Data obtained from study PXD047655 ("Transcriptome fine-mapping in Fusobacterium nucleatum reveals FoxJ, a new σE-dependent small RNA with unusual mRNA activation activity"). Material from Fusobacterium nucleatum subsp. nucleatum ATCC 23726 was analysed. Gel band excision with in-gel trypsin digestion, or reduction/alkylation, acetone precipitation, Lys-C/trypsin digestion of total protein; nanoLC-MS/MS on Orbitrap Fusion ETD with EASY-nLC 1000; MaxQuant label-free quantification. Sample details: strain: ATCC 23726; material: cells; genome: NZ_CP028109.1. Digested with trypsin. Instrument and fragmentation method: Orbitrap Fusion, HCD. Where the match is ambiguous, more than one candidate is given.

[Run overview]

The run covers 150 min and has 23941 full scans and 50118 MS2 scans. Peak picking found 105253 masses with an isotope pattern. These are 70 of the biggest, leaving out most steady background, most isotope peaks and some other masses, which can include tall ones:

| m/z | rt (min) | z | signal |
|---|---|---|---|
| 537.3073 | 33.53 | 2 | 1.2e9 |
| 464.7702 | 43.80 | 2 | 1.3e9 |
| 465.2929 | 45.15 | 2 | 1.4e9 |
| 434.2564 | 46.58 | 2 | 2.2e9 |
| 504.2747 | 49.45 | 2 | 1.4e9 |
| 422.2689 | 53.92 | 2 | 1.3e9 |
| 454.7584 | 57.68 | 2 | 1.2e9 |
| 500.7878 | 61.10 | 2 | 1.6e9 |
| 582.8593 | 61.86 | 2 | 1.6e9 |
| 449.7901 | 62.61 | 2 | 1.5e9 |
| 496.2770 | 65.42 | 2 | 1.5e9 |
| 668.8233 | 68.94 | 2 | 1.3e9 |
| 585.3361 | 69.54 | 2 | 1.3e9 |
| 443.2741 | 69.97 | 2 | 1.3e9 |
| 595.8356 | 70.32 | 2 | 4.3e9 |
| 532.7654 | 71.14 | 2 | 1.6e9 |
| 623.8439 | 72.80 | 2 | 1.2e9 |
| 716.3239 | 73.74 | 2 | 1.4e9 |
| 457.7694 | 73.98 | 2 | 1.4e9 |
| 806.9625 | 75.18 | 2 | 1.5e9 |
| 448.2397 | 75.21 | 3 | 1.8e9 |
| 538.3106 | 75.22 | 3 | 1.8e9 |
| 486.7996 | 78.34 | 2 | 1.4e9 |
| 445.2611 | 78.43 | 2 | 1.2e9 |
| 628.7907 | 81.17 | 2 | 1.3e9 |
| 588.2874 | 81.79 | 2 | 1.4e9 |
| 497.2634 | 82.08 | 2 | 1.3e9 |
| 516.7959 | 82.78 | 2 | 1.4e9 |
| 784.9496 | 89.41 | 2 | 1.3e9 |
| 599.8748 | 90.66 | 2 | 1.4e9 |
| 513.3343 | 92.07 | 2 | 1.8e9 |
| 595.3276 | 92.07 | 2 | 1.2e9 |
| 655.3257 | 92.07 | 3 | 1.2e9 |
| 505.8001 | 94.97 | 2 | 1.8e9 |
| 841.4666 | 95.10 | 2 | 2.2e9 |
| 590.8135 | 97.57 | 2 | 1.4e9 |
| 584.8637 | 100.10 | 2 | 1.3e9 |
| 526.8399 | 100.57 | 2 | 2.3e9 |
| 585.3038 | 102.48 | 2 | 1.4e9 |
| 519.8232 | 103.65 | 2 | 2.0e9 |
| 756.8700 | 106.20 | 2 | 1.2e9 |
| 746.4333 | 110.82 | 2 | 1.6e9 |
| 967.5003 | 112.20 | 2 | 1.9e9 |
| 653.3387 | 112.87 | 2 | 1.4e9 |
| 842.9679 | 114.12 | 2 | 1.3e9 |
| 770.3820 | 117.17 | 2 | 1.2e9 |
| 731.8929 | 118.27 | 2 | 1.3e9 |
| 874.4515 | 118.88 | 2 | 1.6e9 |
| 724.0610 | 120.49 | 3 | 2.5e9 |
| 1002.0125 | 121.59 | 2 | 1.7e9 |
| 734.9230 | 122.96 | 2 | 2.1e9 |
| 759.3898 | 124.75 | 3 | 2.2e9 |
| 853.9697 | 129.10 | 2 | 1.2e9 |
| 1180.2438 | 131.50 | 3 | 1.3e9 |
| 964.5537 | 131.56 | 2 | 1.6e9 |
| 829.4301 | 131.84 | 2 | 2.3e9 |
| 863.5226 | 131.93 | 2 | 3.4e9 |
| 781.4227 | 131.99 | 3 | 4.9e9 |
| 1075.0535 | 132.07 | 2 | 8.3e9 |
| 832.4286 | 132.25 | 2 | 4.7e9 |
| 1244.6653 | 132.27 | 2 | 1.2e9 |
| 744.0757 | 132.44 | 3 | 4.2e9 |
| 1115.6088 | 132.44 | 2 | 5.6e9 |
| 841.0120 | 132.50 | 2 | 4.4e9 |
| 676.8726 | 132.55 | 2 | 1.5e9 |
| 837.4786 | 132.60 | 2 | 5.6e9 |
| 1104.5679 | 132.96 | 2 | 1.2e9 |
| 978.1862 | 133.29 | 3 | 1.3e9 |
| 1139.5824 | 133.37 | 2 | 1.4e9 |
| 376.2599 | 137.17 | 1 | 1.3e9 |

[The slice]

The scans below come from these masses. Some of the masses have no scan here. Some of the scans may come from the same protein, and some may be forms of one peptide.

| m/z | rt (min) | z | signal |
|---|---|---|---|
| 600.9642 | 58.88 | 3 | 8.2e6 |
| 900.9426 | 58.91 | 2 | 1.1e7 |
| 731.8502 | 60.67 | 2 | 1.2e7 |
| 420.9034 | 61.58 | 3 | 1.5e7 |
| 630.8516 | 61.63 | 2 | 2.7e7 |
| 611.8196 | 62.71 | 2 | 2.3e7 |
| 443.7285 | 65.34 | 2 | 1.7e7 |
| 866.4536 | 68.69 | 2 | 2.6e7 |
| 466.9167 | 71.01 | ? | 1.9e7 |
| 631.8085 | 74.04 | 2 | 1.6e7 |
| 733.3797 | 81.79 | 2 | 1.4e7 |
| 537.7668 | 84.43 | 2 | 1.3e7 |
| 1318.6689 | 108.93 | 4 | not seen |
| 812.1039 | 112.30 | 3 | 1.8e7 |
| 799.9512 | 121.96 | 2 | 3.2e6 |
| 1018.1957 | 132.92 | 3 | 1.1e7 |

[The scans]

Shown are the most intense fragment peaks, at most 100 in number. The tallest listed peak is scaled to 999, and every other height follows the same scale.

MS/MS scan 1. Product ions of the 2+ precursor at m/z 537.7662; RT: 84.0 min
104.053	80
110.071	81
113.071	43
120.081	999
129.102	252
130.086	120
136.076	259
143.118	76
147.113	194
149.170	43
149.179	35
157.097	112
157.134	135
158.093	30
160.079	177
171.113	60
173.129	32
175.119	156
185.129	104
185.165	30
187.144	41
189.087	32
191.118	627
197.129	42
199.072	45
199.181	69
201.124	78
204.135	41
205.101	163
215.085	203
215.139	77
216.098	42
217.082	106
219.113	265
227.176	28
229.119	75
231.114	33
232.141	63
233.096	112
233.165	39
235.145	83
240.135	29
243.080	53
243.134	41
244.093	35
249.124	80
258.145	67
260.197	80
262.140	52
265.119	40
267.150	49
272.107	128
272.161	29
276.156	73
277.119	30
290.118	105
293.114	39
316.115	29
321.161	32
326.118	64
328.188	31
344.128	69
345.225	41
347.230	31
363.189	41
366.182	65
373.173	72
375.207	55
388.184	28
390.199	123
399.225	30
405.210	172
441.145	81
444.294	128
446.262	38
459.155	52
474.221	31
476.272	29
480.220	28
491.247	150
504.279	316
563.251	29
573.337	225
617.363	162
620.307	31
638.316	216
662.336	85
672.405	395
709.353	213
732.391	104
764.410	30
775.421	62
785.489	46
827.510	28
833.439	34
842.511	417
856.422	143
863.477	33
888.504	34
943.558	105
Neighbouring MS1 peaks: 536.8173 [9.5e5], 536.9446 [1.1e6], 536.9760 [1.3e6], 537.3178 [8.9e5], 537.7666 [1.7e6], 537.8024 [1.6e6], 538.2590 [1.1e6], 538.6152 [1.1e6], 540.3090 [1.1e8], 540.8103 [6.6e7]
Proposed sequence: AFFAFTNEK 99%
Source protein: POTRA domain protein, ShlB-type (tpsB2, D5RCX9)
Interpreted peaks: imm. F at 120.081, y1-H2O at 129.102, y1-NH3 at 130.086, y1 at 147.113, a2 at 191.118, b2 at 219.113, y2-H2O at 258.145, y2 at 276.156, b3 at 366.182, y3-NH3 at 373.173, y3 at 390.199, y4-NH3 at 474.221, y4 at 491.247, y5-H2O at 620.307, y5 at 638.316, y6 at 709.353, y7 at 856.422
Apparently also in the isolation window: MTGIVEVIGR (2+, m/z 537.80): y1 at 175.119, y2 at 232.141, b2 at 233.096, b3 at 290.118, y3 at 345.225, y4 at 444.294, y5 at 573.337, y6 at 672.405, y7 at 785.489, y8 at 842.511, y9 at 943.558

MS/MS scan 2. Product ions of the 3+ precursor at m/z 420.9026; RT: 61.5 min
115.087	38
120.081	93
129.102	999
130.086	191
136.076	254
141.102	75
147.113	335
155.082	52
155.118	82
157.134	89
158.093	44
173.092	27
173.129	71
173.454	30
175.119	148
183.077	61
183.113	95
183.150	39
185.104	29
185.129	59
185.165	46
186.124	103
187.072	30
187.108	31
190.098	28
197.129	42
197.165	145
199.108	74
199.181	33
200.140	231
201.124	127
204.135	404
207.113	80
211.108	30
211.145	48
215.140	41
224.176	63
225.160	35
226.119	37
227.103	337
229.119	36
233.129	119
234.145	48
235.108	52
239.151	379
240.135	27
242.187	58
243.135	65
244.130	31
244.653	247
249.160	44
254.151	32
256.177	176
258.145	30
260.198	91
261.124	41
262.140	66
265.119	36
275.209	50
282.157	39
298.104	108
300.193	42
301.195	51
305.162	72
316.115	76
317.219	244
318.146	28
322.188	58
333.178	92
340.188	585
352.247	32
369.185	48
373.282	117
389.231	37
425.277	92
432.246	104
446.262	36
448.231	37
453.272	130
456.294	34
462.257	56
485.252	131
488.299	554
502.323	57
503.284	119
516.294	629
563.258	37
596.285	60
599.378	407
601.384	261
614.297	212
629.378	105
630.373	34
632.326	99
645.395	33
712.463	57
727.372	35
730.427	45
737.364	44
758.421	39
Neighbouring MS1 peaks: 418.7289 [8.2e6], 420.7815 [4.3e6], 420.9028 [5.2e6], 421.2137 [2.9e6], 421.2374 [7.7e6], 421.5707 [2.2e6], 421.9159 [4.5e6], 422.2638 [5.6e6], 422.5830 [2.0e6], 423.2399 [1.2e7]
Proposed sequence: VRPYIEADLGK 99%
Source protein: POTRA domain protein, ShlB-type (tpsB2, D5RCX9)
Interpreted peaks: b2-NH3^2 at 120.081, y1-H2O at 129.102, y1-NH3 at 130.086, imm. Y at 136.076, y1 at 147.113, y2-H2O at 186.124, y2-NH3 at 187.108, y2 at 204.135, b2-NH3 at 239.151, b2 at 256.177, internal EAD-H2O at 298.104, y3-NH3 at 300.193, internal EAD at 316.115, y3 at 317.219, y4 at 432.246, a4 at 488.299, y5 at 503.284, b4 at 516.294, a5 at 601.384, b5 at 629.378, y6 at 632.326, a6 at 730.427, b6 at 758.421
Apparently also in the isolation window: KLPELLK (2+, m/z 420.78): b2 at 242.187, y2 at 260.198, y3 at 373.282, y4 at 502.323, y5 at 599.378, y6 at 712.463

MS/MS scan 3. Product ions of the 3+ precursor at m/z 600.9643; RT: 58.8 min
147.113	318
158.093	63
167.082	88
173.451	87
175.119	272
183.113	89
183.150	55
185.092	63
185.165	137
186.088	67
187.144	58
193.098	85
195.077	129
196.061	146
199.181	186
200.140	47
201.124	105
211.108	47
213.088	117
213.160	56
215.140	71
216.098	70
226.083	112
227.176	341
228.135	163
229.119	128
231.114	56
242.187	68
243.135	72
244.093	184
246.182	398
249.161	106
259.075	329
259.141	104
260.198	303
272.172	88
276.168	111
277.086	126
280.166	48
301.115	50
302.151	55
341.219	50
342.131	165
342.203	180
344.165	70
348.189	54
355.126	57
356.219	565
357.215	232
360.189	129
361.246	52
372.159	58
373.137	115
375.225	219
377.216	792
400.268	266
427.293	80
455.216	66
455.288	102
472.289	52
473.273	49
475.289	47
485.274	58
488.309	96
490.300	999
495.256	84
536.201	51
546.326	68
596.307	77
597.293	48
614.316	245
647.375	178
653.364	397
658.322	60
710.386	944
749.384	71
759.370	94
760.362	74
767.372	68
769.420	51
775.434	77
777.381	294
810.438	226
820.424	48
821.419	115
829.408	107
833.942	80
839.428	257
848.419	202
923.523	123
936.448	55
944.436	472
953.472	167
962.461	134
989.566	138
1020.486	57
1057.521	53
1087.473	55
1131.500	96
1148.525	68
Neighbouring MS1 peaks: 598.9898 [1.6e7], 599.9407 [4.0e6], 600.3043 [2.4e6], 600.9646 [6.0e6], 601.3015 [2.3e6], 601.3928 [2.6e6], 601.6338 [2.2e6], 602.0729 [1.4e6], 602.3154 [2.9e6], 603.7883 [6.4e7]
Proposed sequence: KLNEEYANEGYITTR 99%
Source protein: POTRA domain protein, ShlB-type (tpsB2, D5RCX9)
Interpreted peaks: y1-NH3 at 158.093, y1 at 175.119, internal AN at 186.088, internal IT-CO at 187.144, internal LN-CO at 200.140, internal IT at 215.140, internal NE-CO at 216.098, internal NE-H2O at 226.083, internal LN at 228.135, b2 at 242.187, internal NE at 244.093, y2-NH3 at 259.141, y2 at 276.168, internal NEG at 301.115, internal NEE-H2O at 355.126, y3-NH3 at 360.189, internal NEE at 373.137, y3 at 377.216, y4-H2O at 472.289, y4-NH3 at 473.273, b4 at 485.274, y4 at 490.300, internal NEEY at 536.201, b5-H2O at 596.307, b5-NH3 at 597.293, b5 at 614.316, y5 at 653.364, y6 at 710.386, a6 at 749.384, b6-H2O at 759.370, b6 at 777.381, a7 at 820.424, y7-H2O at 821.419, y7 at 839.428, b7 at 848.419, y8-NH3 at 936.448, y8 at 953.472, b8 at 962.461, b10-NH3 at 1131.500, b10 at 1148.525

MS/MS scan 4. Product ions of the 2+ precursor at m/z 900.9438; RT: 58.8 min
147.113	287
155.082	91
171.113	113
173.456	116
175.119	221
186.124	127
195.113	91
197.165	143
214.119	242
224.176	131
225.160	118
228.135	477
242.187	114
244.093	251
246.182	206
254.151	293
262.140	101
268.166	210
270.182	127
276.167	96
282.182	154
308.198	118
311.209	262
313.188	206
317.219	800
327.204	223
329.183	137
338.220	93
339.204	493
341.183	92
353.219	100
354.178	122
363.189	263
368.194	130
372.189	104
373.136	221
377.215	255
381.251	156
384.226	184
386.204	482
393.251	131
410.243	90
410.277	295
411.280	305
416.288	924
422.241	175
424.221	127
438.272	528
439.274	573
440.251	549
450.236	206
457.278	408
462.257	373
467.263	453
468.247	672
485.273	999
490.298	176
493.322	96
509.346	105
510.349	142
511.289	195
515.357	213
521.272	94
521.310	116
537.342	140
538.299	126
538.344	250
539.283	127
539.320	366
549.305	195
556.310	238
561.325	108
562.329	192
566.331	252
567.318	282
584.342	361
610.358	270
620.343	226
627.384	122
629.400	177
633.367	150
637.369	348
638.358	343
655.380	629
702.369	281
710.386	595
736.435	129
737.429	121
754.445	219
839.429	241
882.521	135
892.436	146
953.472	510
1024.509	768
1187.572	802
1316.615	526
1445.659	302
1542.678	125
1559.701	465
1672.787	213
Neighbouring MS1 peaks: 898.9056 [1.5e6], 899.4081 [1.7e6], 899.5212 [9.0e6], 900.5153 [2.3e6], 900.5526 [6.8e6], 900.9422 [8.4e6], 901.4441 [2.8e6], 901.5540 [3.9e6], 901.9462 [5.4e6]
Same neutral mass as scan 3, at another charge and at about the same time. Recurring here: scan 3's b4, y1, y2, y3, y4, y6, y7 and y8.
Proposed sequence: KLNEEYANEGYITTR 99%
Source protein: POTRA domain protein, ShlB-type (tpsB2, D5RCX9)
Interpreted peaks: y1 at 175.119, b2-H2O at 224.176, b2-NH3 at 225.160, b2 at 242.187, y2 at 276.167, b3-H2O at 338.220, b3-NH3 at 339.204, internal NEE at 373.136, y3 at 377.215, a4 at 457.278, b4-H2O at 467.263, b4-NH3 at 468.247, b4 at 485.273, y4 at 490.298, y6 at 710.386, y7 at 839.429, parent-NH3^2 at 892.436, y8 at 953.472, y9 at 1024.509, y10 at 1187.572, y11 at 1316.615, y12 at 1445.659, y13-NH3 at 1542.678, y13 at 1559.701, y14 at 1672.787

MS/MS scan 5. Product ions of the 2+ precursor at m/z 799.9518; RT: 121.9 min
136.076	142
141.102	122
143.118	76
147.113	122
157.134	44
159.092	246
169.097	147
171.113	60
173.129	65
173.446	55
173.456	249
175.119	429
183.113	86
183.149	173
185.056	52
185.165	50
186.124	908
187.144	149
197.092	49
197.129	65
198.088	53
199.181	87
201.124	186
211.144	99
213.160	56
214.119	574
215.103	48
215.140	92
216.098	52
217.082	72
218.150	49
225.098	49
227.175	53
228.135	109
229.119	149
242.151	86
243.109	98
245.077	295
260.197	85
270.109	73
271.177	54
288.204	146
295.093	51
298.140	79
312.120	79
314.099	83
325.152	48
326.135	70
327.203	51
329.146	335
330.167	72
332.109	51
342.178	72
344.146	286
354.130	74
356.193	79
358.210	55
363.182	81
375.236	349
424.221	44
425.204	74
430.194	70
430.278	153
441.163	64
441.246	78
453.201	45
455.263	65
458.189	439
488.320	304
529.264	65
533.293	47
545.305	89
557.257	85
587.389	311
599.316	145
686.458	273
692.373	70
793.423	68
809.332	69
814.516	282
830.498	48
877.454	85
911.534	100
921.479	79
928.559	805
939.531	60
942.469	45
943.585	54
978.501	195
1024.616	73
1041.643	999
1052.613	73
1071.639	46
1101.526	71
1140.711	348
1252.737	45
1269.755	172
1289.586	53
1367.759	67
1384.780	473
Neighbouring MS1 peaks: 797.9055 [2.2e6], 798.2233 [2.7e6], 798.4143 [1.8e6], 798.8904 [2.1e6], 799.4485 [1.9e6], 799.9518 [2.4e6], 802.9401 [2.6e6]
Proposed sequence: unassigned
Seems to contain ions of: NVDEVLNQVVLSIR (2+, m/z 799.45): y1 at 175.119, b2 at 214.119, y2 at 288.204, b3 at 329.146, y3 at 375.236, b4 at 458.189, y4 at 488.320, b5 at 557.257, y5 at 587.389, y6 at 686.458, y7 at 814.516, y8 at 928.559, y9 at 1041.643, y10 at 1140.711, y11 at 1269.755, y12 at 1384.780

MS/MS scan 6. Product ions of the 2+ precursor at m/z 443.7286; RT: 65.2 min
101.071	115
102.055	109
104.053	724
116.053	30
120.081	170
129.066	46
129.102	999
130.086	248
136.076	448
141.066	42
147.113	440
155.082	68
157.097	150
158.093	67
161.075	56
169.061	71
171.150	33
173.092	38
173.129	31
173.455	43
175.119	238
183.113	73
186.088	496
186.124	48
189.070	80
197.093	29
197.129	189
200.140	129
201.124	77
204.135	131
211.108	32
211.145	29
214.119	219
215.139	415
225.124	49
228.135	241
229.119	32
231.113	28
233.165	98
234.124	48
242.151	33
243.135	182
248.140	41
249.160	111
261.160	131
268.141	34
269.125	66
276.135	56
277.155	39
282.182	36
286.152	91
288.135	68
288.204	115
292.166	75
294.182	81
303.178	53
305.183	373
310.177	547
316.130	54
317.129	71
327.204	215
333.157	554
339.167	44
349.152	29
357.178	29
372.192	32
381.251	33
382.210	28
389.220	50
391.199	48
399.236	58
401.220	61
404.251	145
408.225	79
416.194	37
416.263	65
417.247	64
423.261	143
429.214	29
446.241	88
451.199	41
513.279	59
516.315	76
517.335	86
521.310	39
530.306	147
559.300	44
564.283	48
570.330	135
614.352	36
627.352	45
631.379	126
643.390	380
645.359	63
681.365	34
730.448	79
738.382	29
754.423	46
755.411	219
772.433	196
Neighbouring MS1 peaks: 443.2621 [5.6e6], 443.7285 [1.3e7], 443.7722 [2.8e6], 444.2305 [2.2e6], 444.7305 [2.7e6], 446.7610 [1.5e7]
Proposed sequence: MGQFLYK 99%
Source protein: POTRA domain protein, ShlB-type (tpsB2, D5RCX9)
Interpreted peaks: imm. Q at 101.071, imm. M at 104.053, imm. F at 120.081, y1-H2O at 129.102, y1-NH3 at 130.086, imm. Y at 136.076, y1 at 147.113, a2 at 161.075, b2 at 189.070, y4-NH3^2 at 277.155, y2-H2O at 292.166, y2 at 310.177, b3 at 317.129, internal GQF at 333.157, internal QFL at 389.220, y3 at 423.261, internal GQFL at 446.241, y4 at 570.330, y5-NH3 at 681.365, y6-NH3 at 738.382, y6 at 755.411
Apparently also in the isolation window: IELNLQR (2+, m/z 443.26): y1 at 175.119, b2 at 243.135, y2 at 303.178, y3 at 416.263, y4 at 530.306, y5 at 643.390, y6 at 772.433

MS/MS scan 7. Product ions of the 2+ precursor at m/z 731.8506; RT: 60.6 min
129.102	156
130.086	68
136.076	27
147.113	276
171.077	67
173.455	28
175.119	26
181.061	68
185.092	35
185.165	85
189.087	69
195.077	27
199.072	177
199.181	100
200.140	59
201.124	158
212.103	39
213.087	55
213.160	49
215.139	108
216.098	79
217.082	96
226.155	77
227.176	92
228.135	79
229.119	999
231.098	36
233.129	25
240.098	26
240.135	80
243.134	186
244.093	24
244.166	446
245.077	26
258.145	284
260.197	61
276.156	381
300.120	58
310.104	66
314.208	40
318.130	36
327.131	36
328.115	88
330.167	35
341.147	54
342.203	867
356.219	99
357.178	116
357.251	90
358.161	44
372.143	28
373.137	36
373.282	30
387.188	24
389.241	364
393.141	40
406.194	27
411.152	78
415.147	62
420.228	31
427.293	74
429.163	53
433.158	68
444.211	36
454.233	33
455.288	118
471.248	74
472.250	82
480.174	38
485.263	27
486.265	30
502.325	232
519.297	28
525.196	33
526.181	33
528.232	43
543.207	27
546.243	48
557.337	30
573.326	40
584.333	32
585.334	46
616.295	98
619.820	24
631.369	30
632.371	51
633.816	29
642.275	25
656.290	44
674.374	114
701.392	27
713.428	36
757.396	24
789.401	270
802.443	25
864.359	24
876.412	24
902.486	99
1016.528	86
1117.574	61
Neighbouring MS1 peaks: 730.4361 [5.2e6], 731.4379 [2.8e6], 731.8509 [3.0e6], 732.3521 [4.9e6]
Proposed sequence: ESETNIDTSELPK 99%
Source protein: POTRA domain protein, ShlB-type (tpsB2, D5RCX9)
Interpreted peaks: y1-H2O at 129.102, y1-NH3 at 130.086, y1 at 147.113, a2 at 189.087, b2-H2O at 199.072, b2 at 217.082, y2-H2O at 226.155, y2 at 244.166, a3 at 318.130, b3-H2O at 328.115, internal IDT at 330.167, y3 at 357.251, b4-H2O at 429.163, internal DTSE at 433.158, internal TNID at 444.211, b5-H2O at 543.207, y5 at 573.326, b6-H2O at 656.290, y6 at 674.374, y7 at 789.401, y8 at 902.486, y9 at 1016.528, y10 at 1117.574

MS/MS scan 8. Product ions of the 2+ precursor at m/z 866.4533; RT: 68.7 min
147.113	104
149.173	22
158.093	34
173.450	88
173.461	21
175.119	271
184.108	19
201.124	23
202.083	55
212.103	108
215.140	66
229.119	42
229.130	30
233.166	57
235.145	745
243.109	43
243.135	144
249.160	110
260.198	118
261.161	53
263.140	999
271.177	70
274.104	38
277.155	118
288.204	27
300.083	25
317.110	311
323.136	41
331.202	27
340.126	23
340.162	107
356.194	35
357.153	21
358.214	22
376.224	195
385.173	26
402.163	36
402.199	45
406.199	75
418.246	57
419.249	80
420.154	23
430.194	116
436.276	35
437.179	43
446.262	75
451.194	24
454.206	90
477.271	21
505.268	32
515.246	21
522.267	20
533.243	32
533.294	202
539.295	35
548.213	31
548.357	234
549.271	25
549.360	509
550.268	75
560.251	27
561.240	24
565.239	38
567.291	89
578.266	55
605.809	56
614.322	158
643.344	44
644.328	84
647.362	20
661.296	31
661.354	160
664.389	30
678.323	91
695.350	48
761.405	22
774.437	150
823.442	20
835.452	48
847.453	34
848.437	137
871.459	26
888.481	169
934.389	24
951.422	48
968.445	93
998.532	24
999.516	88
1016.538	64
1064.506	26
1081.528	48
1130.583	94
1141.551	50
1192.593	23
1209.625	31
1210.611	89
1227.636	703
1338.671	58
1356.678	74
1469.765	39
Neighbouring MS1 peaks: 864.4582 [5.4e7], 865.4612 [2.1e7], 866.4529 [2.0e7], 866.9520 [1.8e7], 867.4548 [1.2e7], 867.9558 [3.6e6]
Proposed sequence: VYLEPNQNLQSGEIK 99%
Source protein: POTRA domain protein, ShlB-type (tpsB2, D5RCX9)
Interpreted peaks: y1 at 147.113, internal PN-CO at 184.108, internal PN at 212.103, internal LE-CO at 215.140, a2 at 235.145, internal NQ at 243.109, internal LE at 243.135, internal YL-CO at 249.160, y2 at 260.198, b2 at 263.140, internal SGE at 274.104, internal YL at 277.155, internal PNQ at 340.162, internal QNL at 356.194, internal NQN at 357.153, b3-H2O at 358.214, b3 at 376.224, internal QSGE at 402.163, internal YLE at 406.199, y4 at 446.262, internal PNQN at 454.206, a4 at 477.271, b4 at 505.268, y5 at 533.294, internal PNQNL at 567.291, y11-NH3^2 at 605.809, y11^2 at 614.322, y6-H2O at 643.344, y6-NH3 at 644.328, y6 at 661.354, internal PNQNLQ at 695.350, y7 at 774.437, y8-NH3 at 871.459, y8 at 888.481, y9-H2O at 998.532, y9-NH3 at 999.516, y9 at 1016.538, y10 at 1130.583, y11-H2O at 1209.625, y11-NH3 at 1210.611, y11 at 1227.636, y12-H2O at 1338.671, y12 at 1356.678, y13 at 1469.765

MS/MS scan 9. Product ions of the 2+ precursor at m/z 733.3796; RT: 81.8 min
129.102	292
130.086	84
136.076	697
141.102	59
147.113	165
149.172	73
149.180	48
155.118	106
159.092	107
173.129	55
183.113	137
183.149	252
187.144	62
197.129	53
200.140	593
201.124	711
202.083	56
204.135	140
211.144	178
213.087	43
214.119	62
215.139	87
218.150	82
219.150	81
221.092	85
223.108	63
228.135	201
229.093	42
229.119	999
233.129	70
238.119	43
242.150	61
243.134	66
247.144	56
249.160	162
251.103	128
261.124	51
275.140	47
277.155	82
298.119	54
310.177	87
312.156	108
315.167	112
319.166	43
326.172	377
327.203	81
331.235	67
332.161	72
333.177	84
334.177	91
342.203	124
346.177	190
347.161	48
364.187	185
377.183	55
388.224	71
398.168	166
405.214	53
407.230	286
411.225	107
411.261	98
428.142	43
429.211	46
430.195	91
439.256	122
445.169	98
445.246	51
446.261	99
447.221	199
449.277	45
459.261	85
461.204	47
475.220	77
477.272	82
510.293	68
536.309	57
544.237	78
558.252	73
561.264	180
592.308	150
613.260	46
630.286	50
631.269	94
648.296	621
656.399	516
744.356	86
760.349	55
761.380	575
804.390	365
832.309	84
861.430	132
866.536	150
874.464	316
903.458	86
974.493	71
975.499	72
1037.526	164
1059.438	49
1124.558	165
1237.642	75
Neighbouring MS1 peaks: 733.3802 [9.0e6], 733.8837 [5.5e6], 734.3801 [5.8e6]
Proposed sequence: VELSYIISNNEGK 99%
Source protein: POTRA domain protein, ShlB-type (tpsB2, D5RCX9)
Interpreted peaks: y1-H2O at 129.102, y1-NH3 at 130.086, imm. Y at 136.076, y1 at 147.113, a2 at 201.124, internal SN at 202.083, y2 at 204.135, internal EL-CO at 215.139, internal SY-CO at 223.108, internal NN at 229.093, b2 at 229.119, internal EL at 243.134, internal YI-CO at 249.160, internal SY at 251.103, internal YI at 277.155, y3-H2O at 315.167, y3 at 333.177, b3 at 342.203, internal LSY-H2O at 346.177, internal LSY at 364.187, b4-H2O at 411.225, y4-H2O at 429.211, y4-NH3 at 430.195, internal SNNE at 445.169, y4 at 447.221, internal LSYI at 477.272, y5-NH3 at 544.237, y5 at 561.264, y6-H2O at 630.286, y6-NH3 at 631.269, y6 at 648.296, y7-NH3 at 744.356, y7 at 761.380, y8 at 874.464, y9 at 1037.526, y10 at 1124.558, y11 at 1237.642
Apparently also in the isolation window: GVYGLAVPDANPYK (2+, m/z 732.38): y2 at 310.177, b4 at 377.183, y3 at 407.230, y5 at 592.308, y7 at 804.390, y8 at 903.458, y9 at 974.493

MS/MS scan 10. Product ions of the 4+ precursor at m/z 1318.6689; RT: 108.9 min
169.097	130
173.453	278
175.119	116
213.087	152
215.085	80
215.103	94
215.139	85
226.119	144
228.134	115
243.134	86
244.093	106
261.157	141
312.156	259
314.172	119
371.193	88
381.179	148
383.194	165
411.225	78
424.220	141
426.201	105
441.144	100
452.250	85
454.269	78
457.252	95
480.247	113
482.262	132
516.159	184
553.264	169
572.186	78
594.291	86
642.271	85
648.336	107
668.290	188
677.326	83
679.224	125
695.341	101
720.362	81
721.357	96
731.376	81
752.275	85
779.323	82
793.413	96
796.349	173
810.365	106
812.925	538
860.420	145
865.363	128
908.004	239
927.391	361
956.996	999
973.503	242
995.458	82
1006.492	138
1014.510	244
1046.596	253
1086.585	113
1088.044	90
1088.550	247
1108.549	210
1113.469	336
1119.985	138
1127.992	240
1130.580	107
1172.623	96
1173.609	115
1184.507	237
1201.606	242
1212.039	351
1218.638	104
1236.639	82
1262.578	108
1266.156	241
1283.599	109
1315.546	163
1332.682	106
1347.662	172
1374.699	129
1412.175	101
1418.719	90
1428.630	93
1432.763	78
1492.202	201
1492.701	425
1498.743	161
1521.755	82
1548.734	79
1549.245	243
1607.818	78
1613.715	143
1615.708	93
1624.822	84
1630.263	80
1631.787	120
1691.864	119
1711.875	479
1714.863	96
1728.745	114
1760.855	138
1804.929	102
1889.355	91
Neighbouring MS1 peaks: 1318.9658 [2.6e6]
Proposed sequence: unknown

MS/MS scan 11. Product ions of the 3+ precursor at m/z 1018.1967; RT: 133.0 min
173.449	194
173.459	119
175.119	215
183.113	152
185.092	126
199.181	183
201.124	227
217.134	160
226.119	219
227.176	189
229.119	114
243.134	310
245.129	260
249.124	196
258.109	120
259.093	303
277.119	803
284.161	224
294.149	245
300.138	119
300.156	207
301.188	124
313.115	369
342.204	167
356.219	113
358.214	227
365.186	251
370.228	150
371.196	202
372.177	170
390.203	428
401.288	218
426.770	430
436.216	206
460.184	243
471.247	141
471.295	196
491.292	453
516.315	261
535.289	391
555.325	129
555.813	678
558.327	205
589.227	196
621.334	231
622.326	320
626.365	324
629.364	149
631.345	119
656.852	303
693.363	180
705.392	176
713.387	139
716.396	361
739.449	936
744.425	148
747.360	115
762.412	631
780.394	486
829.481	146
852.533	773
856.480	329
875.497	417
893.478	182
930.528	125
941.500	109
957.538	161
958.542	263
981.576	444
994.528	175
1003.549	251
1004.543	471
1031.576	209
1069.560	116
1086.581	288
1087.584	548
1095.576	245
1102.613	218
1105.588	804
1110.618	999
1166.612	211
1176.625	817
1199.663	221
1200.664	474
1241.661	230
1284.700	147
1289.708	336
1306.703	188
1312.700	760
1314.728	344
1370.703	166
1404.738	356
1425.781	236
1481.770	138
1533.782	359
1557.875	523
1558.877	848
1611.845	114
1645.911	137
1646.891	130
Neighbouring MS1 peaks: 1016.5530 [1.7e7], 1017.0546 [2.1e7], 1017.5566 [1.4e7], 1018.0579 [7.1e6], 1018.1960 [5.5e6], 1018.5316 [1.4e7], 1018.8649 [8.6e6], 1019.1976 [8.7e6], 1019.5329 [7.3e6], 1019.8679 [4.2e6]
Proposed sequence: RVDIAALIEEMAIADAGFATTISASGLAM[Oxidation]K 90%
Interpreted peaks: internal ADA at 258.109, y2-NH3 at 277.119, y2 at 294.149, internal DIA at 300.156, y3-CH4SO at 301.188, internal LIE at 356.219, y3 at 365.186, b7^2 at 370.228, internal DIAA at 371.196, internal IEE at 372.177, b8^2 at 426.770, y5-CH4SO at 471.295, b9^2 at 491.292, y5 at 535.289, b5 at 555.325, b10^2 at 555.813, y6-CH4SO at 558.327, b11^2 at 621.334, y6 at 622.326, b6 at 626.365, y7-CH4SO at 629.364, b12^2 at 656.852, y7 at 693.363, y8-CH4SO at 716.396, b7 at 739.449, y8 at 780.394, y9-CH4SO at 829.481, b8 at 852.533, y9 at 893.478, y10-CH4SO at 930.528, b9 at 981.576, y10 at 994.528, y11-CH4SO at 1031.576, y11 at 1095.576, y12-CH4SO at 1102.613, b10 at 1110.618, y12 at 1166.612, b11 at 1241.661, a12 at 1284.700, y14-CH4SO at 1306.703, b12 at 1312.700, y14 at 1370.703, b13 at 1425.781, b15 at 1611.845

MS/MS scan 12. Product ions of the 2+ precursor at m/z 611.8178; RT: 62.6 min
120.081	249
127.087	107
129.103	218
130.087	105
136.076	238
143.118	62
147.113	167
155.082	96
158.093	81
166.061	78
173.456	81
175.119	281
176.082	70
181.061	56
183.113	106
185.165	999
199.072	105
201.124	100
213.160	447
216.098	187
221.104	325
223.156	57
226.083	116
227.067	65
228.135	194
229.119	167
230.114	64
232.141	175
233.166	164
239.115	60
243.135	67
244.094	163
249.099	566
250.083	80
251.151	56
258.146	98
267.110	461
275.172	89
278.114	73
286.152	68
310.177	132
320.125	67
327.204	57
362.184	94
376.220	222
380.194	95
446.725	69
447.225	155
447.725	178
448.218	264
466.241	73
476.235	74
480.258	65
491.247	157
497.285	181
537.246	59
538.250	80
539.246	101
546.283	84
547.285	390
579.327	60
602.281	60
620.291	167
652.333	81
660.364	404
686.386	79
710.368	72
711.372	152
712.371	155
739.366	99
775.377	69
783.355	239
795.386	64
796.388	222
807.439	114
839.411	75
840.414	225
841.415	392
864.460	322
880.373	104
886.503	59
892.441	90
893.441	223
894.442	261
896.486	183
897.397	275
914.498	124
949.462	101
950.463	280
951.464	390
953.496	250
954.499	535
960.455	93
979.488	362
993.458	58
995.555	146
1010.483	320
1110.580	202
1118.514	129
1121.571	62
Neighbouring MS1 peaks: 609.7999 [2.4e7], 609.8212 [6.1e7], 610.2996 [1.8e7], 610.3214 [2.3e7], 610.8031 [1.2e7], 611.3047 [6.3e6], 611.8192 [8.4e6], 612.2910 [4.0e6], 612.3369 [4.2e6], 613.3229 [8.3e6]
Proposed sequence: LVLNYEDTQK 99%
Source protein: POTRA domain protein, ShlB-type (tpsB2, D5RCX9)
Interpreted peaks: y1-H2O at 129.103, y1-NH3 at 130.087, imm. Y at 136.076, y1 at 147.113, a2 at 185.165, b2 at 213.160, y2-NH3 at 258.146, y2 at 275.172, internal VLN at 327.204, y3 at 376.220, y4 at 491.247, y5-H2O at 602.281, y5 at 620.291, y6 at 783.355, y7-NH3 at 880.373, y7 at 897.397, y8-NH3 at 993.458, y8 at 1010.483
Apparently also in the isolation window: NEDGFIVSEGR (2+, m/z 611.79): y1 at 175.119, y2 at 232.141, b2 at 244.094, y4 at 448.218, y5 at 547.285, y7 at 807.439, y8 at 864.460, y9 at 979.488

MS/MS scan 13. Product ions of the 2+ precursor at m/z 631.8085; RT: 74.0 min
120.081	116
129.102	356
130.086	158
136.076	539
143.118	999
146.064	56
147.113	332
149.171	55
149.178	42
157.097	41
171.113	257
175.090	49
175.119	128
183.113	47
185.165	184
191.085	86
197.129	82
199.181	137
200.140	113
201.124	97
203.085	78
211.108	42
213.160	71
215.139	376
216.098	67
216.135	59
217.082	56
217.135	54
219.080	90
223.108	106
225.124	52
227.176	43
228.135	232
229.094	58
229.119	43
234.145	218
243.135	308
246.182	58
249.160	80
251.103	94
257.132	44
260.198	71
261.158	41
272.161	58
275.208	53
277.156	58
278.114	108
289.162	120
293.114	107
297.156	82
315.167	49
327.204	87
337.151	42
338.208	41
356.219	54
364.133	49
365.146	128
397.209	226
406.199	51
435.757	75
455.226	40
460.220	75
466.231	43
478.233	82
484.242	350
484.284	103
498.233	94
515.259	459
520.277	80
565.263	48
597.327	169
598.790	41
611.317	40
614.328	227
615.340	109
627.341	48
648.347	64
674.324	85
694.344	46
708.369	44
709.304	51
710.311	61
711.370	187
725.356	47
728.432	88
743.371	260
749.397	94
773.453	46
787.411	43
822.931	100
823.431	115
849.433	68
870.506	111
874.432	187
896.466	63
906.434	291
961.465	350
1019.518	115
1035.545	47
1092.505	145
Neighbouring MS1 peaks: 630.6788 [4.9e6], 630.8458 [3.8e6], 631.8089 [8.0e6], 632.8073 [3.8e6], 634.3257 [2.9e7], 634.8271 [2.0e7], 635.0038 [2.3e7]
Proposed sequence: GIMSYNLSYSK 99%
Source protein: POTRA domain protein, ShlB-type (tpsB2, D5RCX9)
Interpreted peaks: y1-H2O at 129.102, y1-NH3 at 130.086, imm. Y at 136.076, a2 at 143.118, y1 at 147.113, b2 at 171.113, y2-H2O at 216.135, y2 at 234.145, internal NLS-H2O at 297.156, internal NLS at 315.167, internal SYN at 365.146, y3 at 397.209, y4-H2O at 466.231, internal SYNL at 478.233, y4 at 484.242, y5 at 597.327, y6-NH3 at 694.344, y6 at 711.370, y7 at 874.432, y8 at 961.465, y9 at 1092.505
Apparently also in the isolation window: ELLYEVPEGGR (2+, m/z 631.32): y1 at 175.119, b2 at 243.135, y3 at 289.162, b3 at 356.219, y5 at 515.259, y6 at 614.328, y7 at 743.371, y8 at 906.434, y9 at 1019.518

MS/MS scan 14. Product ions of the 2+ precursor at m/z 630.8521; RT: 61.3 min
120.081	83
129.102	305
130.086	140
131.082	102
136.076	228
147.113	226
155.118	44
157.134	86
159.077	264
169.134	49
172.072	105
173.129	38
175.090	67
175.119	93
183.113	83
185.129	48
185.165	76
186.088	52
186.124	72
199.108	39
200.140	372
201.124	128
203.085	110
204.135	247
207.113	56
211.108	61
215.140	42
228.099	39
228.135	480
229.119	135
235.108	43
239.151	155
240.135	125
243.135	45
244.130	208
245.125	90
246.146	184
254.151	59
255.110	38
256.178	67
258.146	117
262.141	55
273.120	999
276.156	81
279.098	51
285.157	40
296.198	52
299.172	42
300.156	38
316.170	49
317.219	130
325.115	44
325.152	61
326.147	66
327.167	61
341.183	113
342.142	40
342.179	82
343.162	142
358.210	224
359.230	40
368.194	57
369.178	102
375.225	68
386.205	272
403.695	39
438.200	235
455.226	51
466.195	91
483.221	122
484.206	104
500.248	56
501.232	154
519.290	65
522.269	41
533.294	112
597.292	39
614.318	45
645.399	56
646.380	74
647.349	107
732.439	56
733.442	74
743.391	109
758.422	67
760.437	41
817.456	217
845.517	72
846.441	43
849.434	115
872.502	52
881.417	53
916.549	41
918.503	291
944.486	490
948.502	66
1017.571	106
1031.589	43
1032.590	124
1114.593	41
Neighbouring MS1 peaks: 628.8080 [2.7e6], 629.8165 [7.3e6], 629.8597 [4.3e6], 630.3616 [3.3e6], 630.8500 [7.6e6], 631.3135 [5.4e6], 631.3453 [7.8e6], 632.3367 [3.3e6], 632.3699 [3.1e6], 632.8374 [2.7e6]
Same neutral mass as scan 2, at another charge and at about the same time. Recurring here: scan 2's b2, b6, y1, y2 and y3.
Proposed sequence: VRPYIEADLGK 99%
Source protein: POTRA domain protein, ShlB-type (tpsB2, D5RCX9)
Interpreted peaks: y1-H2O at 129.102, y1-NH3 at 130.086, imm. Y at 136.076, y1 at 147.113, y2-H2O at 186.124, y2 at 204.135, b2-NH3 at 239.151, b2 at 256.178, y3 at 317.219, y6-H2O at 614.318, b6 at 758.422, b8 at 944.486, b10 at 1114.593
Apparently also in the isolation window: NLGEISITAGKR (2+, m/z 629.86): y1 at 175.119, b2 at 228.135, b3 at 285.157, y7 at 732.439, y8 at 845.517, y10 at 1031.589

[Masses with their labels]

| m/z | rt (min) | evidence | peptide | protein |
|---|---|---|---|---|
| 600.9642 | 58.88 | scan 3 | KLNEEYANEGYITTR | tpsB2 |
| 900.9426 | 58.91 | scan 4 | KLNEEYANEGYITTR | tpsB2 |
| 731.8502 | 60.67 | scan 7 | ESETNIDTSELPK | tpsB2 |
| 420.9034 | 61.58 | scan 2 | VRPYIEADLGK | tpsB2 |
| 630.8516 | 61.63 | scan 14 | VRPYIEADLGK | tpsB2 |
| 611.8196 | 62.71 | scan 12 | LVLNYEDTQK | tpsB2 |
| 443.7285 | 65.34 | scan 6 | MGQFLYK | tpsB2 |
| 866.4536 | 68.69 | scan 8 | VYLEPNQNLQSGEIK | tpsB2 |
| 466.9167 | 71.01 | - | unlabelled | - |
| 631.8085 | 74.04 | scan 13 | GIMSYNLSYSK | tpsB2 |
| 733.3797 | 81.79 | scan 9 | VELSYIISNNEGK | tpsB2 |
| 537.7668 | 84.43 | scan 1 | AFFAFTNEK | tpsB2 |
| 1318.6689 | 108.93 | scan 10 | unlabelled | - |
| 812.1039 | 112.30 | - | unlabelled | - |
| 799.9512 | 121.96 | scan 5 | unlabelled | - |
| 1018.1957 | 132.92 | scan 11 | RVDIAALIEEMAIADAGFATTISASGLAM[Oxidation]K | - |

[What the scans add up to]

- Scans 1, 2, 3, 4, 6, 7, 8, 9, 12, 13 and 14: 9 peptides of POTRA domain protein, ShlB-type (tpsB2, D5RCX9). These scans cover residues 54-66, 113-142, 166-174, 225-234, 379-389 and 487-517 of its 580 residues.